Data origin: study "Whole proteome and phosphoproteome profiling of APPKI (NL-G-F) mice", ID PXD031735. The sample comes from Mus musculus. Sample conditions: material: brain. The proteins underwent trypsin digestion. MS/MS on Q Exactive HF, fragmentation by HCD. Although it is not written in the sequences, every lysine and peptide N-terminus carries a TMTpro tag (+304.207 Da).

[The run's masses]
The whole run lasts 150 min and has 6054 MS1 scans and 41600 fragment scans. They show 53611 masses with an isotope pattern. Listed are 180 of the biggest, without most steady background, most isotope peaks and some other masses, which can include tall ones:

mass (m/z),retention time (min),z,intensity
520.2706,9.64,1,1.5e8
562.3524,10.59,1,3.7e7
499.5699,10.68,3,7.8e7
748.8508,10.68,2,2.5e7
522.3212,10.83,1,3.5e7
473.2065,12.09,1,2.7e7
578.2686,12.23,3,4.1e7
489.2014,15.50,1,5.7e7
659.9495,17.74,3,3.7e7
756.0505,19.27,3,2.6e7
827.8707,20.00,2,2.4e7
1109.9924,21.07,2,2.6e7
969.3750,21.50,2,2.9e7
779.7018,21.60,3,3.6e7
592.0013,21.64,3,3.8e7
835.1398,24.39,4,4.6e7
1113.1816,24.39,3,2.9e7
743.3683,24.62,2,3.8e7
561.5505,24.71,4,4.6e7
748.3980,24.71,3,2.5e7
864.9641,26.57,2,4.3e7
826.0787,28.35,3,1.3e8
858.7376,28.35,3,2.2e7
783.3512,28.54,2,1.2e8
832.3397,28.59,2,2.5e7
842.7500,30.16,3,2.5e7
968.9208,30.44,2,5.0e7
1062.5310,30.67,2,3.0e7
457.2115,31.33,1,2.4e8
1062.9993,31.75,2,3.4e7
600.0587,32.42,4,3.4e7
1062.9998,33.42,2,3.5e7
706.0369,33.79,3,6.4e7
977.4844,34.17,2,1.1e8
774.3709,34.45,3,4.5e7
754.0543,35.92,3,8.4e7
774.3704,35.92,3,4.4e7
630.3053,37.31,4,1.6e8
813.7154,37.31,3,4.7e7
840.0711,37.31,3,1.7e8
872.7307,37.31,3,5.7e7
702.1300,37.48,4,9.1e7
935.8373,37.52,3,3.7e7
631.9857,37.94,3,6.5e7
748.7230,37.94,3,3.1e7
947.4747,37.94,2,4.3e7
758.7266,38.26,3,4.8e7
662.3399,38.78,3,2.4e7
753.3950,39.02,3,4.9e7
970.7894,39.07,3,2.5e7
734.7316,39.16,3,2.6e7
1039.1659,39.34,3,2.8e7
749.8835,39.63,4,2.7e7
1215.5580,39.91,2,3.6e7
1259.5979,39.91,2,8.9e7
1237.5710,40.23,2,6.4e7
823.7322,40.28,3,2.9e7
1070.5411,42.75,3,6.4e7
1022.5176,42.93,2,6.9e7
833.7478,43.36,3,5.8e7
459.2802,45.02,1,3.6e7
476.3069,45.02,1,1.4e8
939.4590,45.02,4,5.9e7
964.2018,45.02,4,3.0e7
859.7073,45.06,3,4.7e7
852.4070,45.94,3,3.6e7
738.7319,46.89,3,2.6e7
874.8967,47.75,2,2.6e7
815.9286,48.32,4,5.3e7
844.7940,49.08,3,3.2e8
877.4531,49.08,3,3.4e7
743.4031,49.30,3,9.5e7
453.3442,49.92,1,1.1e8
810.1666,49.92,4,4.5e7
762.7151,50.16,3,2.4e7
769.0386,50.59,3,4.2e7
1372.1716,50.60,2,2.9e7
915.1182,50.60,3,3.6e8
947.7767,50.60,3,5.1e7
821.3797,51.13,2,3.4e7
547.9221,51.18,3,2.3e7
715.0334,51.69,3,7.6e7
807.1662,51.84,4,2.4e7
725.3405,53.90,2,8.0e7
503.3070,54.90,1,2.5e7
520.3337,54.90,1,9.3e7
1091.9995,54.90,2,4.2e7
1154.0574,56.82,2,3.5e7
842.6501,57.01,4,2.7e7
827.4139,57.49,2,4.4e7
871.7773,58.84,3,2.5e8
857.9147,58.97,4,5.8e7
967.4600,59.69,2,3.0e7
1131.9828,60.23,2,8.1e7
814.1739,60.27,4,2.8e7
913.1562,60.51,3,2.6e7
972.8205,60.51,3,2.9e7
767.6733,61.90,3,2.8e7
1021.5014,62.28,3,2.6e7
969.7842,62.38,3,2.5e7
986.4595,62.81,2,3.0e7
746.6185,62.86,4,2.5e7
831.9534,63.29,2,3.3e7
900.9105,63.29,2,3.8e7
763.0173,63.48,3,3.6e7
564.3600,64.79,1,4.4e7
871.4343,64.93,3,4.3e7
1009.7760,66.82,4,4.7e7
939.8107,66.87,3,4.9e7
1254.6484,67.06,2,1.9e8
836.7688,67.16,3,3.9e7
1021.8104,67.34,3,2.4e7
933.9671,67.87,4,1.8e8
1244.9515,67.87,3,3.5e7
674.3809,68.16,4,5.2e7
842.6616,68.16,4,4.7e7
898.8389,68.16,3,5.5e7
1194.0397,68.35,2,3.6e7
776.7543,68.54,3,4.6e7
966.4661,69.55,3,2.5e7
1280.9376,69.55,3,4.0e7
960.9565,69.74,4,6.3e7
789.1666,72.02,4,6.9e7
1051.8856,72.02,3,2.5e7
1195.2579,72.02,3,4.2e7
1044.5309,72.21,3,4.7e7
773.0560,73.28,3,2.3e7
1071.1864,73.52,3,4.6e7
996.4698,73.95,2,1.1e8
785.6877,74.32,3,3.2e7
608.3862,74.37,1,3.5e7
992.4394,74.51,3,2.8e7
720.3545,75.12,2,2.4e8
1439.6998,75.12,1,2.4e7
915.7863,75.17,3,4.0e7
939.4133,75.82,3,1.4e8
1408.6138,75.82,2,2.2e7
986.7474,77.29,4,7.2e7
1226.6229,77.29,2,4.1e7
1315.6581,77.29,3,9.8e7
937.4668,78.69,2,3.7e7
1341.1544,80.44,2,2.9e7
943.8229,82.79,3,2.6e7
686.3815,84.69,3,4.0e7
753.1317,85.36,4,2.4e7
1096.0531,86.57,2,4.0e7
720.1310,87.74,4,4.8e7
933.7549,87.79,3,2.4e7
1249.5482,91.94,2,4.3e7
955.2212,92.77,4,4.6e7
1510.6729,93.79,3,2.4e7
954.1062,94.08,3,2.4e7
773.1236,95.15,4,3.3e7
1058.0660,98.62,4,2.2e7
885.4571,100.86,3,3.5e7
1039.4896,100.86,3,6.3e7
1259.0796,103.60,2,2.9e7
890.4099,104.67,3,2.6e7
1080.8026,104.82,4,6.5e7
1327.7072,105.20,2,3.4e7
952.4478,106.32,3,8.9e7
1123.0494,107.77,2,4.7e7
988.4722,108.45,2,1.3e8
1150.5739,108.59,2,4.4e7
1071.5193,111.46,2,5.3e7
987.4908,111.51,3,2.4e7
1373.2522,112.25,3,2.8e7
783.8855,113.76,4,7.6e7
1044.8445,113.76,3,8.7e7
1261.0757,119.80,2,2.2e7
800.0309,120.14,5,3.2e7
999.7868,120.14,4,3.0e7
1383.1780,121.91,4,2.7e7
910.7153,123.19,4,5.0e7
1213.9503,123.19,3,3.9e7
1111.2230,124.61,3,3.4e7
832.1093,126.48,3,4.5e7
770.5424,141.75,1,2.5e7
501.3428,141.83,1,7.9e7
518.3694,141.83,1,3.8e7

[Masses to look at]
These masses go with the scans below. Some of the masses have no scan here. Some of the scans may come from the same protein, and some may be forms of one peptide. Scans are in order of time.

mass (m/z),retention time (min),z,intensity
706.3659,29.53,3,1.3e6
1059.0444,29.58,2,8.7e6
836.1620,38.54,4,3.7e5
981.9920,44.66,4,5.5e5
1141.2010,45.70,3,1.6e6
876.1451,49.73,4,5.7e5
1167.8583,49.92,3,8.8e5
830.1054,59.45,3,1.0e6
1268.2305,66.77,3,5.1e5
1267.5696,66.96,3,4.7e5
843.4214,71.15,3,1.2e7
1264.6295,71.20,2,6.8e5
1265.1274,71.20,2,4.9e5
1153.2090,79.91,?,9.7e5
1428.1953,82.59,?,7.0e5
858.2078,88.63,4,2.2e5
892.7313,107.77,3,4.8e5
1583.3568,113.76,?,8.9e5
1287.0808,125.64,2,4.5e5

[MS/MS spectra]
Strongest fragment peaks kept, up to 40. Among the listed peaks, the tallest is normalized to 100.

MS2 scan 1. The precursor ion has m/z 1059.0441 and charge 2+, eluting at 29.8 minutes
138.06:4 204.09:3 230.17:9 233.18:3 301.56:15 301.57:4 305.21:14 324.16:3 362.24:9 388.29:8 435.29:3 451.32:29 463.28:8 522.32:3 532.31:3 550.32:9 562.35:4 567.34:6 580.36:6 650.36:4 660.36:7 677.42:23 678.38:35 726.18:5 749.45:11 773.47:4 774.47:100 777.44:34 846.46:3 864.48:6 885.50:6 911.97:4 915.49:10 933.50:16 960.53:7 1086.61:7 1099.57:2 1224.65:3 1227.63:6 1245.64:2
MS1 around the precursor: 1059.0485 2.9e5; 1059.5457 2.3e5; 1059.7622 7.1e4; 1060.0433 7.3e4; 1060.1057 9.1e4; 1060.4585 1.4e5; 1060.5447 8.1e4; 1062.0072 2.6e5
Ranking:
- GTSQVSS(+79.97)PSQPPEK: 0.98
Source protein: [F-actin]-monooxygenase MICAL3 (Mical3, Q8CJ19)
Labelled peaks:
ion	m/z
y1 +K	451.32
y2 +E	580.36
y3 +P	677.42
y4 +P	774.47
y7 +PSQ	1086.61
b1 +G	362.24
b2 +T	463.28
b3 +S	550.32
b4 +Q	678.38
b5 +V	777.44
b6 +S	864.48
y2-H2O	562.35
y5-NH3	885.50
b3-H2O	532.31
b4-H2O	660.36
b6-H2O	846.46
b7-H3PO4	933.50
b10-H3PO4	1245.64
a2	435.29
a3	522.32
a5	749.45
int PPE	324.16
tag ion	305.21

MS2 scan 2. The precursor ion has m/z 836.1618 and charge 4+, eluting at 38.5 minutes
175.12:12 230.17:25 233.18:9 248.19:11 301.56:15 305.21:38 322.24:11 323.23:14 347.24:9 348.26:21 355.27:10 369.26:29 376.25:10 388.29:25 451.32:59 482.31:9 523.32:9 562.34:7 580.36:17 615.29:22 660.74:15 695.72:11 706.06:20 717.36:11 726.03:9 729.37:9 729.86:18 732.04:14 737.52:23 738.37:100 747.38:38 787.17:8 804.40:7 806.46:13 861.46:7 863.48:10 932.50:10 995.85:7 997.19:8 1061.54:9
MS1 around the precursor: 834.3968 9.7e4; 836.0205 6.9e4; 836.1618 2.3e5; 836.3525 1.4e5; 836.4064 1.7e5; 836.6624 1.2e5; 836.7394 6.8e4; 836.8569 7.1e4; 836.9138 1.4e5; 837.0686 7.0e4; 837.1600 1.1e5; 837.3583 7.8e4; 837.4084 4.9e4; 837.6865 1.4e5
Ranking:
- KPESSKDS(+79.97)SEDES(+79.97)GPEEK: 0.30
- KPESSKDSS(+79.97)EDES(+79.97)GPEEK: 0.25
- KPESS(+79.97)KDSSEDES(+79.97)GPEEK: 0.20
- KPES(+79.97)SKDSSEDES(+79.97)GPEEK: 0.20
Same sequence; the site is what is uncertain.
Source protein: MACRO domain containing 2 (Macrod2, Q6DFY7)
Labelled peaks, assuming the first:
ion	m/z
y1 +K	451.32
y2 +E	580.36
y4 +PE	806.46
y5 +G	863.48
b1 +K	737.52
b1^2+	369.26
b3^2+ +PE	482.31
b7^3+	562.34
y6-H3PO4	932.50
y7-H3PO4	1061.54
tag ion	305.21

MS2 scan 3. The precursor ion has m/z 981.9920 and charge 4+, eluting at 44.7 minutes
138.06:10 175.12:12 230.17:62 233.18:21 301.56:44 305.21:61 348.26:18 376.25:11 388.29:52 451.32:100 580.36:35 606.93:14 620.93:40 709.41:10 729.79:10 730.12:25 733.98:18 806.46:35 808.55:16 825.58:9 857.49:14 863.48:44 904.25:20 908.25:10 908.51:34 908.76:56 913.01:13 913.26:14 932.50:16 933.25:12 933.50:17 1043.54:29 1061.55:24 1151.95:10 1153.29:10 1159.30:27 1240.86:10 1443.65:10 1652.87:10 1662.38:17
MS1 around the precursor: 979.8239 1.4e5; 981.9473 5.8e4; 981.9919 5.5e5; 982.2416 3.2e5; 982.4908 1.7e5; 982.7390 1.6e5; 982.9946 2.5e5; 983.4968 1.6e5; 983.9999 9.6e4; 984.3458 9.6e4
Ranking:
- AKKPESSKDS(+79.97)S(+79.97)EDES(+79.97)GPEEK: 0.20
- AKKPESS(+79.97)KDS(+79.97)SEDES(+79.97)GPEEK: 0.20
- AKKPESS(+79.97)KDSS(+79.97)EDES(+79.97)GPEEK: 0.15
- AKKPES(+79.97)SKDS(+79.97)SEDES(+79.97)GPEEK: 0.15
- anything else: 0.30
Same sequence; the site is what is uncertain.
Source protein: MACRO domain containing 2 (Macrod2, Q6DFY7), if the peptide is right
Labelled peaks, assuming the first:
ion	m/z
y1 +K	451.32
y2 +E	580.36
y3 +E	709.41
y4 +P	806.46
y5 +G	863.48
b1 +A	376.25
b2 +K	808.55
b3 +K	1240.86
b3^2+	620.93
b5^2+ +PE	733.98
b9^3+	730.12
y6-H3PO4	932.50
y7-H3PO4	1061.55
a1	348.26
tag ion	305.21
y6-H3PO4 isotope	933.50

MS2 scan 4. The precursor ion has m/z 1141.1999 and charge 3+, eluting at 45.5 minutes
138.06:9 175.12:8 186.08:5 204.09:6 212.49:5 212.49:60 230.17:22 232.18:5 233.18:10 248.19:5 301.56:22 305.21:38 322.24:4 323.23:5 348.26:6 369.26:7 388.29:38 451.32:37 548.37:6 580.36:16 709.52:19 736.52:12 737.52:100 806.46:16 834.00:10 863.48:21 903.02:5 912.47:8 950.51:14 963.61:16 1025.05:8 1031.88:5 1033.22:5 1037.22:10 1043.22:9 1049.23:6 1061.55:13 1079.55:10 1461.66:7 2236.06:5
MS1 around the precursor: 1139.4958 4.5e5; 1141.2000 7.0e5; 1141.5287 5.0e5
Ranking:
- KPESS(+79.97)KDS(+79.97)S(+79.97)EDESGPEEK: 0.50
- KPES(+79.97)SKDS(+79.97)S(+79.97)EDESGPEEK: 0.40
Same sequence; the site is what is uncertain.
Source protein: MACRO domain containing 2 (Macrod2, Q6DFY7)
Labelled peaks, assuming the first:
ion	m/z
y1 +K	451.32
y2 +E	580.36
y4 +PE	806.46
y5 +G	863.48
y6 +S	950.51
y7 +E	1079.55
b1 +K	737.52
b1^2+	369.26
b3 +PE	963.61
y7-H2O	1061.55
b7-H3PO4^2+	834.00
a1	709.52
tag ion	305.21

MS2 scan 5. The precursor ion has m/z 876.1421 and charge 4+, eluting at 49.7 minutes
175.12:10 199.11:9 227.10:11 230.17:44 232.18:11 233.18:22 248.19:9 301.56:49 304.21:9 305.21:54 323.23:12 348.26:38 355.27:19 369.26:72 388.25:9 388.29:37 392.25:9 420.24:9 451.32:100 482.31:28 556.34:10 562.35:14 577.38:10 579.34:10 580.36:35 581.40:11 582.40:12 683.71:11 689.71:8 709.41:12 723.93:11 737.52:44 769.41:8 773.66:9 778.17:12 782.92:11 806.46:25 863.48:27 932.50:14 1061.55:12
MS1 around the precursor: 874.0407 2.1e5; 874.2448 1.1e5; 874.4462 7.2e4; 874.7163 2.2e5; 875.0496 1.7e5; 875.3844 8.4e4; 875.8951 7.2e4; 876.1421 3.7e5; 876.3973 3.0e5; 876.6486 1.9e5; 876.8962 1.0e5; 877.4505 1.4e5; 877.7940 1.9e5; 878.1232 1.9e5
Ranking:
- KPESS(+79.97)KDS(+79.97)S(+79.97)EDES(+79.97)GPEEK: 0.30
- KPES(+79.97)SKDS(+79.97)S(+79.97)EDES(+79.97)GPEEK: 0.25
- KPES(+79.97)S(+79.97)KDS(+79.97)SEDES(+79.97)GPEEK: 0.20
- KPES(+79.97)S(+79.97)KDSS(+79.97)EDES(+79.97)GPEEK: 0.20
Same sequence; the site is what is uncertain.
Source protein: MACRO domain containing 2 (Macrod2, Q6DFY7)
Labelled peaks, assuming the first:
ion	m/z
y1 +K	451.32
y2 +E	580.36
y3 +E	709.41
y4 +P	806.46
y5 +G	863.48
b1 +K	737.52
b1^2+	369.26
b3^2+ +PE	482.31
y2-H2O	562.35
y6-H3PO4	932.50
y7-H3PO4	1061.55
int PE-CO	199.11
int PE	227.10
tag ion	305.21

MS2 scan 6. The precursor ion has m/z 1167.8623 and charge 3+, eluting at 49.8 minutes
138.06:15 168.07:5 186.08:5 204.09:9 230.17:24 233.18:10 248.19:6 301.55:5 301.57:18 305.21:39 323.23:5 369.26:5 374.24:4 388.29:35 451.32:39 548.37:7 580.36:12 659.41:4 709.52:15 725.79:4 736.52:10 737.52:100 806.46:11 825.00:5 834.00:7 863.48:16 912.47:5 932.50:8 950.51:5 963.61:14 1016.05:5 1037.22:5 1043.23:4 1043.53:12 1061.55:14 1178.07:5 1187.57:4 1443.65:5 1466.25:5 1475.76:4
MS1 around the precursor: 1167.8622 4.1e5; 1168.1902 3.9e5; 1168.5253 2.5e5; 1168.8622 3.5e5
Ranking:
- KPESS(+79.97)KDS(+79.97)S(+79.97)EDES(+79.97)GPEEK: 0.45
- KPES(+79.97)SKDS(+79.97)S(+79.97)EDES(+79.97)GPEEK: 0.35
- anything else: 0.20
Same sequence; the site is what is uncertain.
Source protein: MACRO domain containing 2 (Macrod2, Q6DFY7), if the peptide is right
Labelled peaks, assuming the first:
ion	m/z
y1 +K	451.32
y2 +E	580.36
y4 +PE	806.46
y5 +G	863.48
b1 +K	737.52
b1^2+	369.26
b3 +PE	963.61
y6-H3PO4	932.50
y7-H3PO4	1061.55
b7-H3PO4^2+	834.00
a1	709.52
tag ion	305.21

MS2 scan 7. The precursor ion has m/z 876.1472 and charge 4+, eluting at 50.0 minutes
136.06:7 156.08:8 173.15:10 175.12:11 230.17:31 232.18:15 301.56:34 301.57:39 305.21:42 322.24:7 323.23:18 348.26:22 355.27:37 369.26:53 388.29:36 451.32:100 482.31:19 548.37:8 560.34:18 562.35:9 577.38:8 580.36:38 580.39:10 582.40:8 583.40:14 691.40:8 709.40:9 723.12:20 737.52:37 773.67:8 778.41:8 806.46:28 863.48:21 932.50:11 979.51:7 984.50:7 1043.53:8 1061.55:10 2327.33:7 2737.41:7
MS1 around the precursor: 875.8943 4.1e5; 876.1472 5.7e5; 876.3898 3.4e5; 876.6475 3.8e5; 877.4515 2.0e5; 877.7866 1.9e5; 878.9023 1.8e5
Ranking:
- KPESS(+79.97)KDS(+79.97)S(+79.97)EDES(+79.97)GPEEK: 0.60
- KPES(+79.97)SKDS(+79.97)S(+79.97)EDES(+79.97)GPEEK: 0.30
Same sequence; the site is what is uncertain.
Source protein: MACRO domain containing 2 (Macrod2, Q6DFY7)
Labelled peaks, assuming the first:
ion	m/z
y1 +K	451.32
y2 +E	580.36
y3 +E	709.40
y4 +P	806.46
y5 +G	863.48
b1 +K	737.52
b1^2+	369.26
b3^2+ +PE	482.31
y2-H2O	562.35
y3-H2O	691.40
y6-H3PO4	932.50
y7-H3PO4	1061.55
b5-H3PO4^2+	560.34
tag ion	305.21

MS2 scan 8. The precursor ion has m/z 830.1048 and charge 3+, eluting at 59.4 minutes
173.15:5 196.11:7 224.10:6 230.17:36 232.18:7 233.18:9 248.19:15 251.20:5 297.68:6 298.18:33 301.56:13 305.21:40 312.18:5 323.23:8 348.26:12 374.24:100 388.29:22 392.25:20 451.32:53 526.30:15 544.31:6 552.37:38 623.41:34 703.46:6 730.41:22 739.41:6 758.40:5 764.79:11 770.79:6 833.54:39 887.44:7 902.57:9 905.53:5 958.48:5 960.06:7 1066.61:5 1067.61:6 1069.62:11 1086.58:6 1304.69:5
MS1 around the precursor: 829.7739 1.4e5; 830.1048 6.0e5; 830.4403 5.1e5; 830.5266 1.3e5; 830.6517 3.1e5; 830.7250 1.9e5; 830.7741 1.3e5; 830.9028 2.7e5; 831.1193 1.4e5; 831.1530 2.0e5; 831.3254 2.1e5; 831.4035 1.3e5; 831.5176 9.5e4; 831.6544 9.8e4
Ranking:
- S(+79.97)PGTEEAKS(+79.97)PLATK: 0.80
- SPGT(+79.97)EEAKS(+79.97)PLATK: 0.20
Same sequence; the site is what is uncertain.
Source protein: [F-actin]-monooxygenase MICAL3 (Mical3, Q8CJ19)
Labelled peaks, assuming the first:
ion	m/z
y1 +K	451.32
y2 +T	552.37
y3 +A	623.41
y5 +PL	833.54
y6-H3PO4	902.57
y8-H3PO4^2+	703.46
y13-H3PO4^2+	960.06
b5-H3PO4	758.40
b6-H3PO4	887.44
b7-H3PO4	958.48
tag ion	305.21

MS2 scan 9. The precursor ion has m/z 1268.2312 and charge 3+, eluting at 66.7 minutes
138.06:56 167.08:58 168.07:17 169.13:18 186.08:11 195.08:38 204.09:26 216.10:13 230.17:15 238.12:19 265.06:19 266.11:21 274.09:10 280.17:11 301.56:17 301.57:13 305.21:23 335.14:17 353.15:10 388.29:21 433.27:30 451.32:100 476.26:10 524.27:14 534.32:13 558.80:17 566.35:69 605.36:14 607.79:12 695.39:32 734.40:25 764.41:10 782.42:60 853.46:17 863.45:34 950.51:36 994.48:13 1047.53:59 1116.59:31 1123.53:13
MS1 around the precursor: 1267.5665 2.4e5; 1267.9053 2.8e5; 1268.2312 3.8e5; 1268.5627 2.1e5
Ranking:
- QTAEEMEGQSQEADGVNTT(+79.97)PVPS(+79.97)PASEDK picked at isotope +2: 0.55
- QTAEEMEGQS(+79.97)QEADGVNTTPVPS(+79.97)PASEDK picked at isotope +2: 0.20
- QTAEEMEGQSQEADGVNT(+79.97)TPVPS(+79.97)PASEDK picked at isotope +2: 0.15
Same sequence; the site is what is uncertain.
Source protein: MACRO domain containing 2 (Macrod2, Q6DFY7)
Labelled peaks, assuming the first:
ion	m/z
y1 +K	451.32
y2 +D	566.35
y3 +E	695.39
y4 +S	782.42
y5 +A	853.46
y6 +P	950.51
y8^2+ +PS(+79.97)	607.79
b1 +Q	433.27
b2 +T	534.32
b3 +A	605.36
b4 +E	734.40
b5 +E	863.45
b6 +M	994.48
b7 +E	1123.53
y4-H2O	764.41
y8-H3PO4	1116.59
y8-H3PO4^2+	558.80
int QS	216.10
int PS(+79.97)	265.06
tag ion	305.21

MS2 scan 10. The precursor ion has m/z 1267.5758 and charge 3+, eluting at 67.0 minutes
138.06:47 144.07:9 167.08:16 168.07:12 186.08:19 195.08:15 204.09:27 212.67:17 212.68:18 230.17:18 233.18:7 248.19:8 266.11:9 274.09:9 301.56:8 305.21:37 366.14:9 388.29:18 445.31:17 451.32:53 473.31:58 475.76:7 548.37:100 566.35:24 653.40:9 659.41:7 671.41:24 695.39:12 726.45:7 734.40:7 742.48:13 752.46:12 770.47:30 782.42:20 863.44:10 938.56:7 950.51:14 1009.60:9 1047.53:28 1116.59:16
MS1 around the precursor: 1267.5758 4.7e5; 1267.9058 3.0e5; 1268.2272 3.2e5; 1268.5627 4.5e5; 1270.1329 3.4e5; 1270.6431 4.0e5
Ranking:
- QTAEEMEGQSQEADGVNTT(+79.97)PVPS(+79.97)PASEDK: 0.50
- QTAEEMEGQS(+79.97)QEADGVNTTPVPS(+79.97)PASEDK: 0.25
- QTAEEMEGQSQEADGVNT(+79.97)TPVPS(+79.97)PASEDK: 0.15
Same sequence; the site is what is uncertain.
Source protein: MACRO domain containing 2 (Macrod2, Q6DFY7)
Labelled peaks, assuming the first:
ion	m/z
y1 +K	451.32
y2 +D	566.35
y3 +E	695.39
y4 +S	782.42
y6 +PA	950.51
y6^2+	475.76
b4	734.40
b5 +E	863.44
y8-H3PO4	1116.59
tag ion	305.21

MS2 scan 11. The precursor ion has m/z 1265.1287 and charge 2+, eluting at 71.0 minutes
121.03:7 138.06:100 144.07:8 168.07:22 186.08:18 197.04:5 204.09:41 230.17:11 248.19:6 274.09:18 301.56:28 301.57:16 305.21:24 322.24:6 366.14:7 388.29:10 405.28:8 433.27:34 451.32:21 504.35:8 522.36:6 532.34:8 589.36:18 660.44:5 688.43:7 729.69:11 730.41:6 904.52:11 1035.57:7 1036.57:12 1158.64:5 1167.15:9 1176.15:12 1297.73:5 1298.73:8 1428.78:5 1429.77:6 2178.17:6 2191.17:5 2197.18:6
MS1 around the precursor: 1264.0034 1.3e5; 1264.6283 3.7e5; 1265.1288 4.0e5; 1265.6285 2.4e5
Ranking:
- QVGVFS(+79.97)PARS(+79.97)PGTEEAK picked at isotope +1: 0.98
Source protein: [F-actin]-monooxygenase MICAL3 (Mical3, Q8CJ19)
Labelled peaks:
ion	m/z
y1 +K	451.32
y2 +A	522.36
y7	1035.57
b1 +Q	433.27
b2 +V	532.34
b3 +G	589.36
b4 +V	688.43
y11-H3PO4	1428.78
b6-H3PO4	904.52
a1	405.28
a2	504.35
a4	660.44
tag ion	305.21
y7 isotope	1036.57
y11-H3PO4 isotope	1429.77

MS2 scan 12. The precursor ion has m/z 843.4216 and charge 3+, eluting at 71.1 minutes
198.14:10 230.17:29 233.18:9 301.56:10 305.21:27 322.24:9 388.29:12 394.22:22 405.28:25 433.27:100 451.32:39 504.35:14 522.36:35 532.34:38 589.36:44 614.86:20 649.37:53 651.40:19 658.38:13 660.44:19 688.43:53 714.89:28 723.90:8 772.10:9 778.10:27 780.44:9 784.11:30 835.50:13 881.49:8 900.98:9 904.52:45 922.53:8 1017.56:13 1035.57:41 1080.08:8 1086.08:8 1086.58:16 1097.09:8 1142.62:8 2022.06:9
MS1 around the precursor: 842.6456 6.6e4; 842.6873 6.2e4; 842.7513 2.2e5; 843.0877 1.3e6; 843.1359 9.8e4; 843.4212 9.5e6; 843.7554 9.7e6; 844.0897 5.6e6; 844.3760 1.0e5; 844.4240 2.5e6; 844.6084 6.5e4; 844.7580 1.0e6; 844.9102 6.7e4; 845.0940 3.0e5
Ranking:
- QVGVFS(+79.97)PARS(+79.97)PGTEEAK: 0.98
Source protein: [F-actin]-monooxygenase MICAL3 (Mical3, Q8CJ19)
Labelled peaks:
ion	m/z
y1 +K	451.32
y2 +A	522.36
y3 +E	651.40
y4 +E	780.44
y5 +T	881.49
y7 +PG	1035.57
b1 +Q	433.27
b2 +V	532.34
b3 +G	589.36
b4 +V	688.43
b5 +F	835.50
y7-H2O	1017.56
y11-H3PO4^2+	714.89
b6-H3PO4	904.52
b9-H3PO4^2+	614.86
a1	405.28
a2	504.35
a4	660.44
tag ion	305.21

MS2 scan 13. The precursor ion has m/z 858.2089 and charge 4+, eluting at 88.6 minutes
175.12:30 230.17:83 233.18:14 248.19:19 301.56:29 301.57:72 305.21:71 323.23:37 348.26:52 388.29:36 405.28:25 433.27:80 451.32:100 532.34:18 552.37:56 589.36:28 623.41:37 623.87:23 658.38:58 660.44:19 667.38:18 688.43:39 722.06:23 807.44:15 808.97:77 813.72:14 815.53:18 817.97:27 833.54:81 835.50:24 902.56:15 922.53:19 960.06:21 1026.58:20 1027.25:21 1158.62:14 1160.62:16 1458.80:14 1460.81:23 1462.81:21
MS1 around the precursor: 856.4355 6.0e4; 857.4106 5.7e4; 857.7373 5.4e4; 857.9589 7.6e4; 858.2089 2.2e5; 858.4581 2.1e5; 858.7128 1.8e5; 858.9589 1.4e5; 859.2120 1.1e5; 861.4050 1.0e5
Against scan 12, the neutral mass is about 901.56 Da heavier. Shared peaks include that scan's b1, b2, b3, b4, b5 and y1.
Ranking:
- QVGVFSPARS(+79.97)PGTEEAKS(+79.97)PLATK: 0.95
Source protein: [F-actin]-monooxygenase MICAL3 (Mical3, Q8CJ19)
Labelled peaks:
ion	m/z
y1 +K	451.32
y2 +T	552.37
y3 +A	623.41
y5 +PL	833.54
b1 +Q	433.27
b2 +V	532.34
b3 +G	589.36
b4 +V	688.43
b5 +F	835.50
b6 +S	922.53
b9^2+ +PAR	623.87
y5-H2O	815.53
y6-H3PO4	902.56
y13-H3PO4^2+	960.06
b10-H3PO4^2+	658.38
a1	405.28
a4	660.44
tag ion	305.21

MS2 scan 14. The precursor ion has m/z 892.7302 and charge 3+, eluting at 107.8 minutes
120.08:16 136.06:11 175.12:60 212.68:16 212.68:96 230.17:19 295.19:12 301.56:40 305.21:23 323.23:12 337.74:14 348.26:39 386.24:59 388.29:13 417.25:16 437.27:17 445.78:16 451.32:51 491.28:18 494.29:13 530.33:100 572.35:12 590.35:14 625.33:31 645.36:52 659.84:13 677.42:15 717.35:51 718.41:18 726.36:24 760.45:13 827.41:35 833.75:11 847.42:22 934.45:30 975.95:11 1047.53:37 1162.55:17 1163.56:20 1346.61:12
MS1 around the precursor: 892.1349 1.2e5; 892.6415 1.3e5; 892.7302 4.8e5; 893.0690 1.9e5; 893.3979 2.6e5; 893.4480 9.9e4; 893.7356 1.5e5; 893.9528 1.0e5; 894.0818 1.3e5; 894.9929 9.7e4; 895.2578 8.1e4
Ranking:
- RQLS(+79.97)FSEDS(+79.97)DLSSDDILER: 0.95
Source protein: [F-actin]-monooxygenase MICAL3 (Mical3, Q8CJ19)
Labelled peaks:
ion	m/z
y1 +R	175.12
y3 +LE	417.25
y4 +I	530.33
y5 +D	645.36
y7 +SD	847.42
y8 +S	934.45
y9 +L	1047.53
y10 +D	1162.55
b2^2+ +RQ	295.19
y12-H3PO4	1346.61
b2-NH3	572.35
b4-H3PO4^2+	386.24
b8-H3PO4^2+	625.33
F immonium	120.08
tag ion	305.21
y10 isotope	1163.56

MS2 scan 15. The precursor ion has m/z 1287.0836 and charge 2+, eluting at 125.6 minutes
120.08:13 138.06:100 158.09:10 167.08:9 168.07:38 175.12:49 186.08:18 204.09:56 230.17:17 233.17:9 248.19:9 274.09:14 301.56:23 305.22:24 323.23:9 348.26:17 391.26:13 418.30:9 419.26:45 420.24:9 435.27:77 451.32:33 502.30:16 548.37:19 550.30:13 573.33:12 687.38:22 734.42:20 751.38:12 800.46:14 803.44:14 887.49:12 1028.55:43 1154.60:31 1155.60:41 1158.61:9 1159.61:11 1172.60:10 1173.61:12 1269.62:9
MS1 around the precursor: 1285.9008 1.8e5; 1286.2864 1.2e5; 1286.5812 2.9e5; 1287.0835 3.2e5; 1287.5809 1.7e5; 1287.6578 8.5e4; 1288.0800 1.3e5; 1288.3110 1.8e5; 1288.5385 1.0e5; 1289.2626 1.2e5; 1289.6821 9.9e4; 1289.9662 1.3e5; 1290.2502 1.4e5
Ranking:
- NM(+15.99)ANLS(+79.97)GVNGSPQS(+79.97)ALDFIR picked at isotope +2: 0.65
- NM(+15.99)ANLS(+79.97)GVN(+0.98)GS(+79.97)PQSALDFIR picked at isotope +1: 0.10
- NM(+15.99)ANLSGVNGS(+79.97)PQS(+79.97)ALDFIR picked at isotope +2: 0.10
Source protein: Glutamate receptor ionotropic, NMDA 2B (Grin2b, Q01097)
Labelled peaks, assuming the first:
ion	m/z
y1 +R	175.12
y3 +FI	435.27
y4 +D	550.30
y6 +AL	734.42
b1 +N	419.26
b4 +M(+15.99)AN	751.38
y1-NH3	158.09
y7-H3PO4	803.44
y9-H3PO4	1028.55
y11-H3PO4	1172.60
b2-CH4SO	502.30
b3-CH4SO	573.33
b4-CH4SO	687.38
b5-CH4SO	800.46
a1	391.26
F immonium	120.08
tag ion	305.22
y11-H3PO4 isotope	1173.61

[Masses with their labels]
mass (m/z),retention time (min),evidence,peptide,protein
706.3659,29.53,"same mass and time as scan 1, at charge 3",GTSQVSS(+79.97)PSQPPEK,Mical3
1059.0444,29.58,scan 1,GTSQVSS(+79.97)PSQPPEK,Mical3
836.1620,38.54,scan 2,KPESSKDS(+79.97)SEDES(+79.97)GPEEK (site uncertain),Macrod2
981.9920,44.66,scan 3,AKKPESSKDS(+79.97)S(+79.97)EDES(+79.97)GPEEK (only a guess),"Macrod2, if the peptide is right"
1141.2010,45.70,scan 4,KPESS(+79.97)KDS(+79.97)S(+79.97)EDESGPEEK (site uncertain),Macrod2
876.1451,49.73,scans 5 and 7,KPESS(+79.97)KDS(+79.97)S(+79.97)EDES(+79.97)GPEEK (site uncertain),Macrod2
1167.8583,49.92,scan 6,KPESS(+79.97)KDS(+79.97)S(+79.97)EDES(+79.97)GPEEK (only a guess),"Macrod2, if the peptide is right"
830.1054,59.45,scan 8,S(+79.97)PGTEEAKS(+79.97)PLATK (site uncertain),Mical3
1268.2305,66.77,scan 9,QTAEEMEGQSQEADGVNTT(+79.97)PVPS(+79.97)PASEDK picked at isotope +2 (site uncertain),Macrod2
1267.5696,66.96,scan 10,QTAEEMEGQSQEADGVNTT(+79.97)PVPS(+79.97)PASEDK (site uncertain),Macrod2
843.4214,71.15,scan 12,QVGVFS(+79.97)PARS(+79.97)PGTEEAK,Mical3
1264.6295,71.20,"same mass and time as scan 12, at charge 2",QVGVFS(+79.97)PARS(+79.97)PGTEEAK,Mical3
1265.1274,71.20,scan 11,QVGVFS(+79.97)PARS(+79.97)PGTEEAK picked at isotope +1,Mical3
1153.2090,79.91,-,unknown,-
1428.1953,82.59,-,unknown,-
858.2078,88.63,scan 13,QVGVFSPARS(+79.97)PGTEEAKS(+79.97)PLATK,Mical3
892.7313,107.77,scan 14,RQLS(+79.97)FSEDS(+79.97)DLSSDDILER,Mical3
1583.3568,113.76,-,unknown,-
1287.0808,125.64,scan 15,NM(+15.99)ANLS(+79.97)GVNGSPQS(+79.97)ALDFIR picked at isotope +2 (modification uncertain),Grin2b

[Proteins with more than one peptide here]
- Scans 1, 8, 11, 12, 13 and 14: 5 peptides of [F-actin]-monooxygenase MICAL3 (Mical3, Q8CJ19). These scans cover residues 1148-1184 and 1780-1798 of its 1993 residues.
- Scans 2, 4, 5, 7, 9 and 10: 2 peptides of MACRO domain containing 2 (Macrod2, Q6DFY7). These scans cover residues 41-87 of its 225 residues. Scans 3 and 6 may belong here too.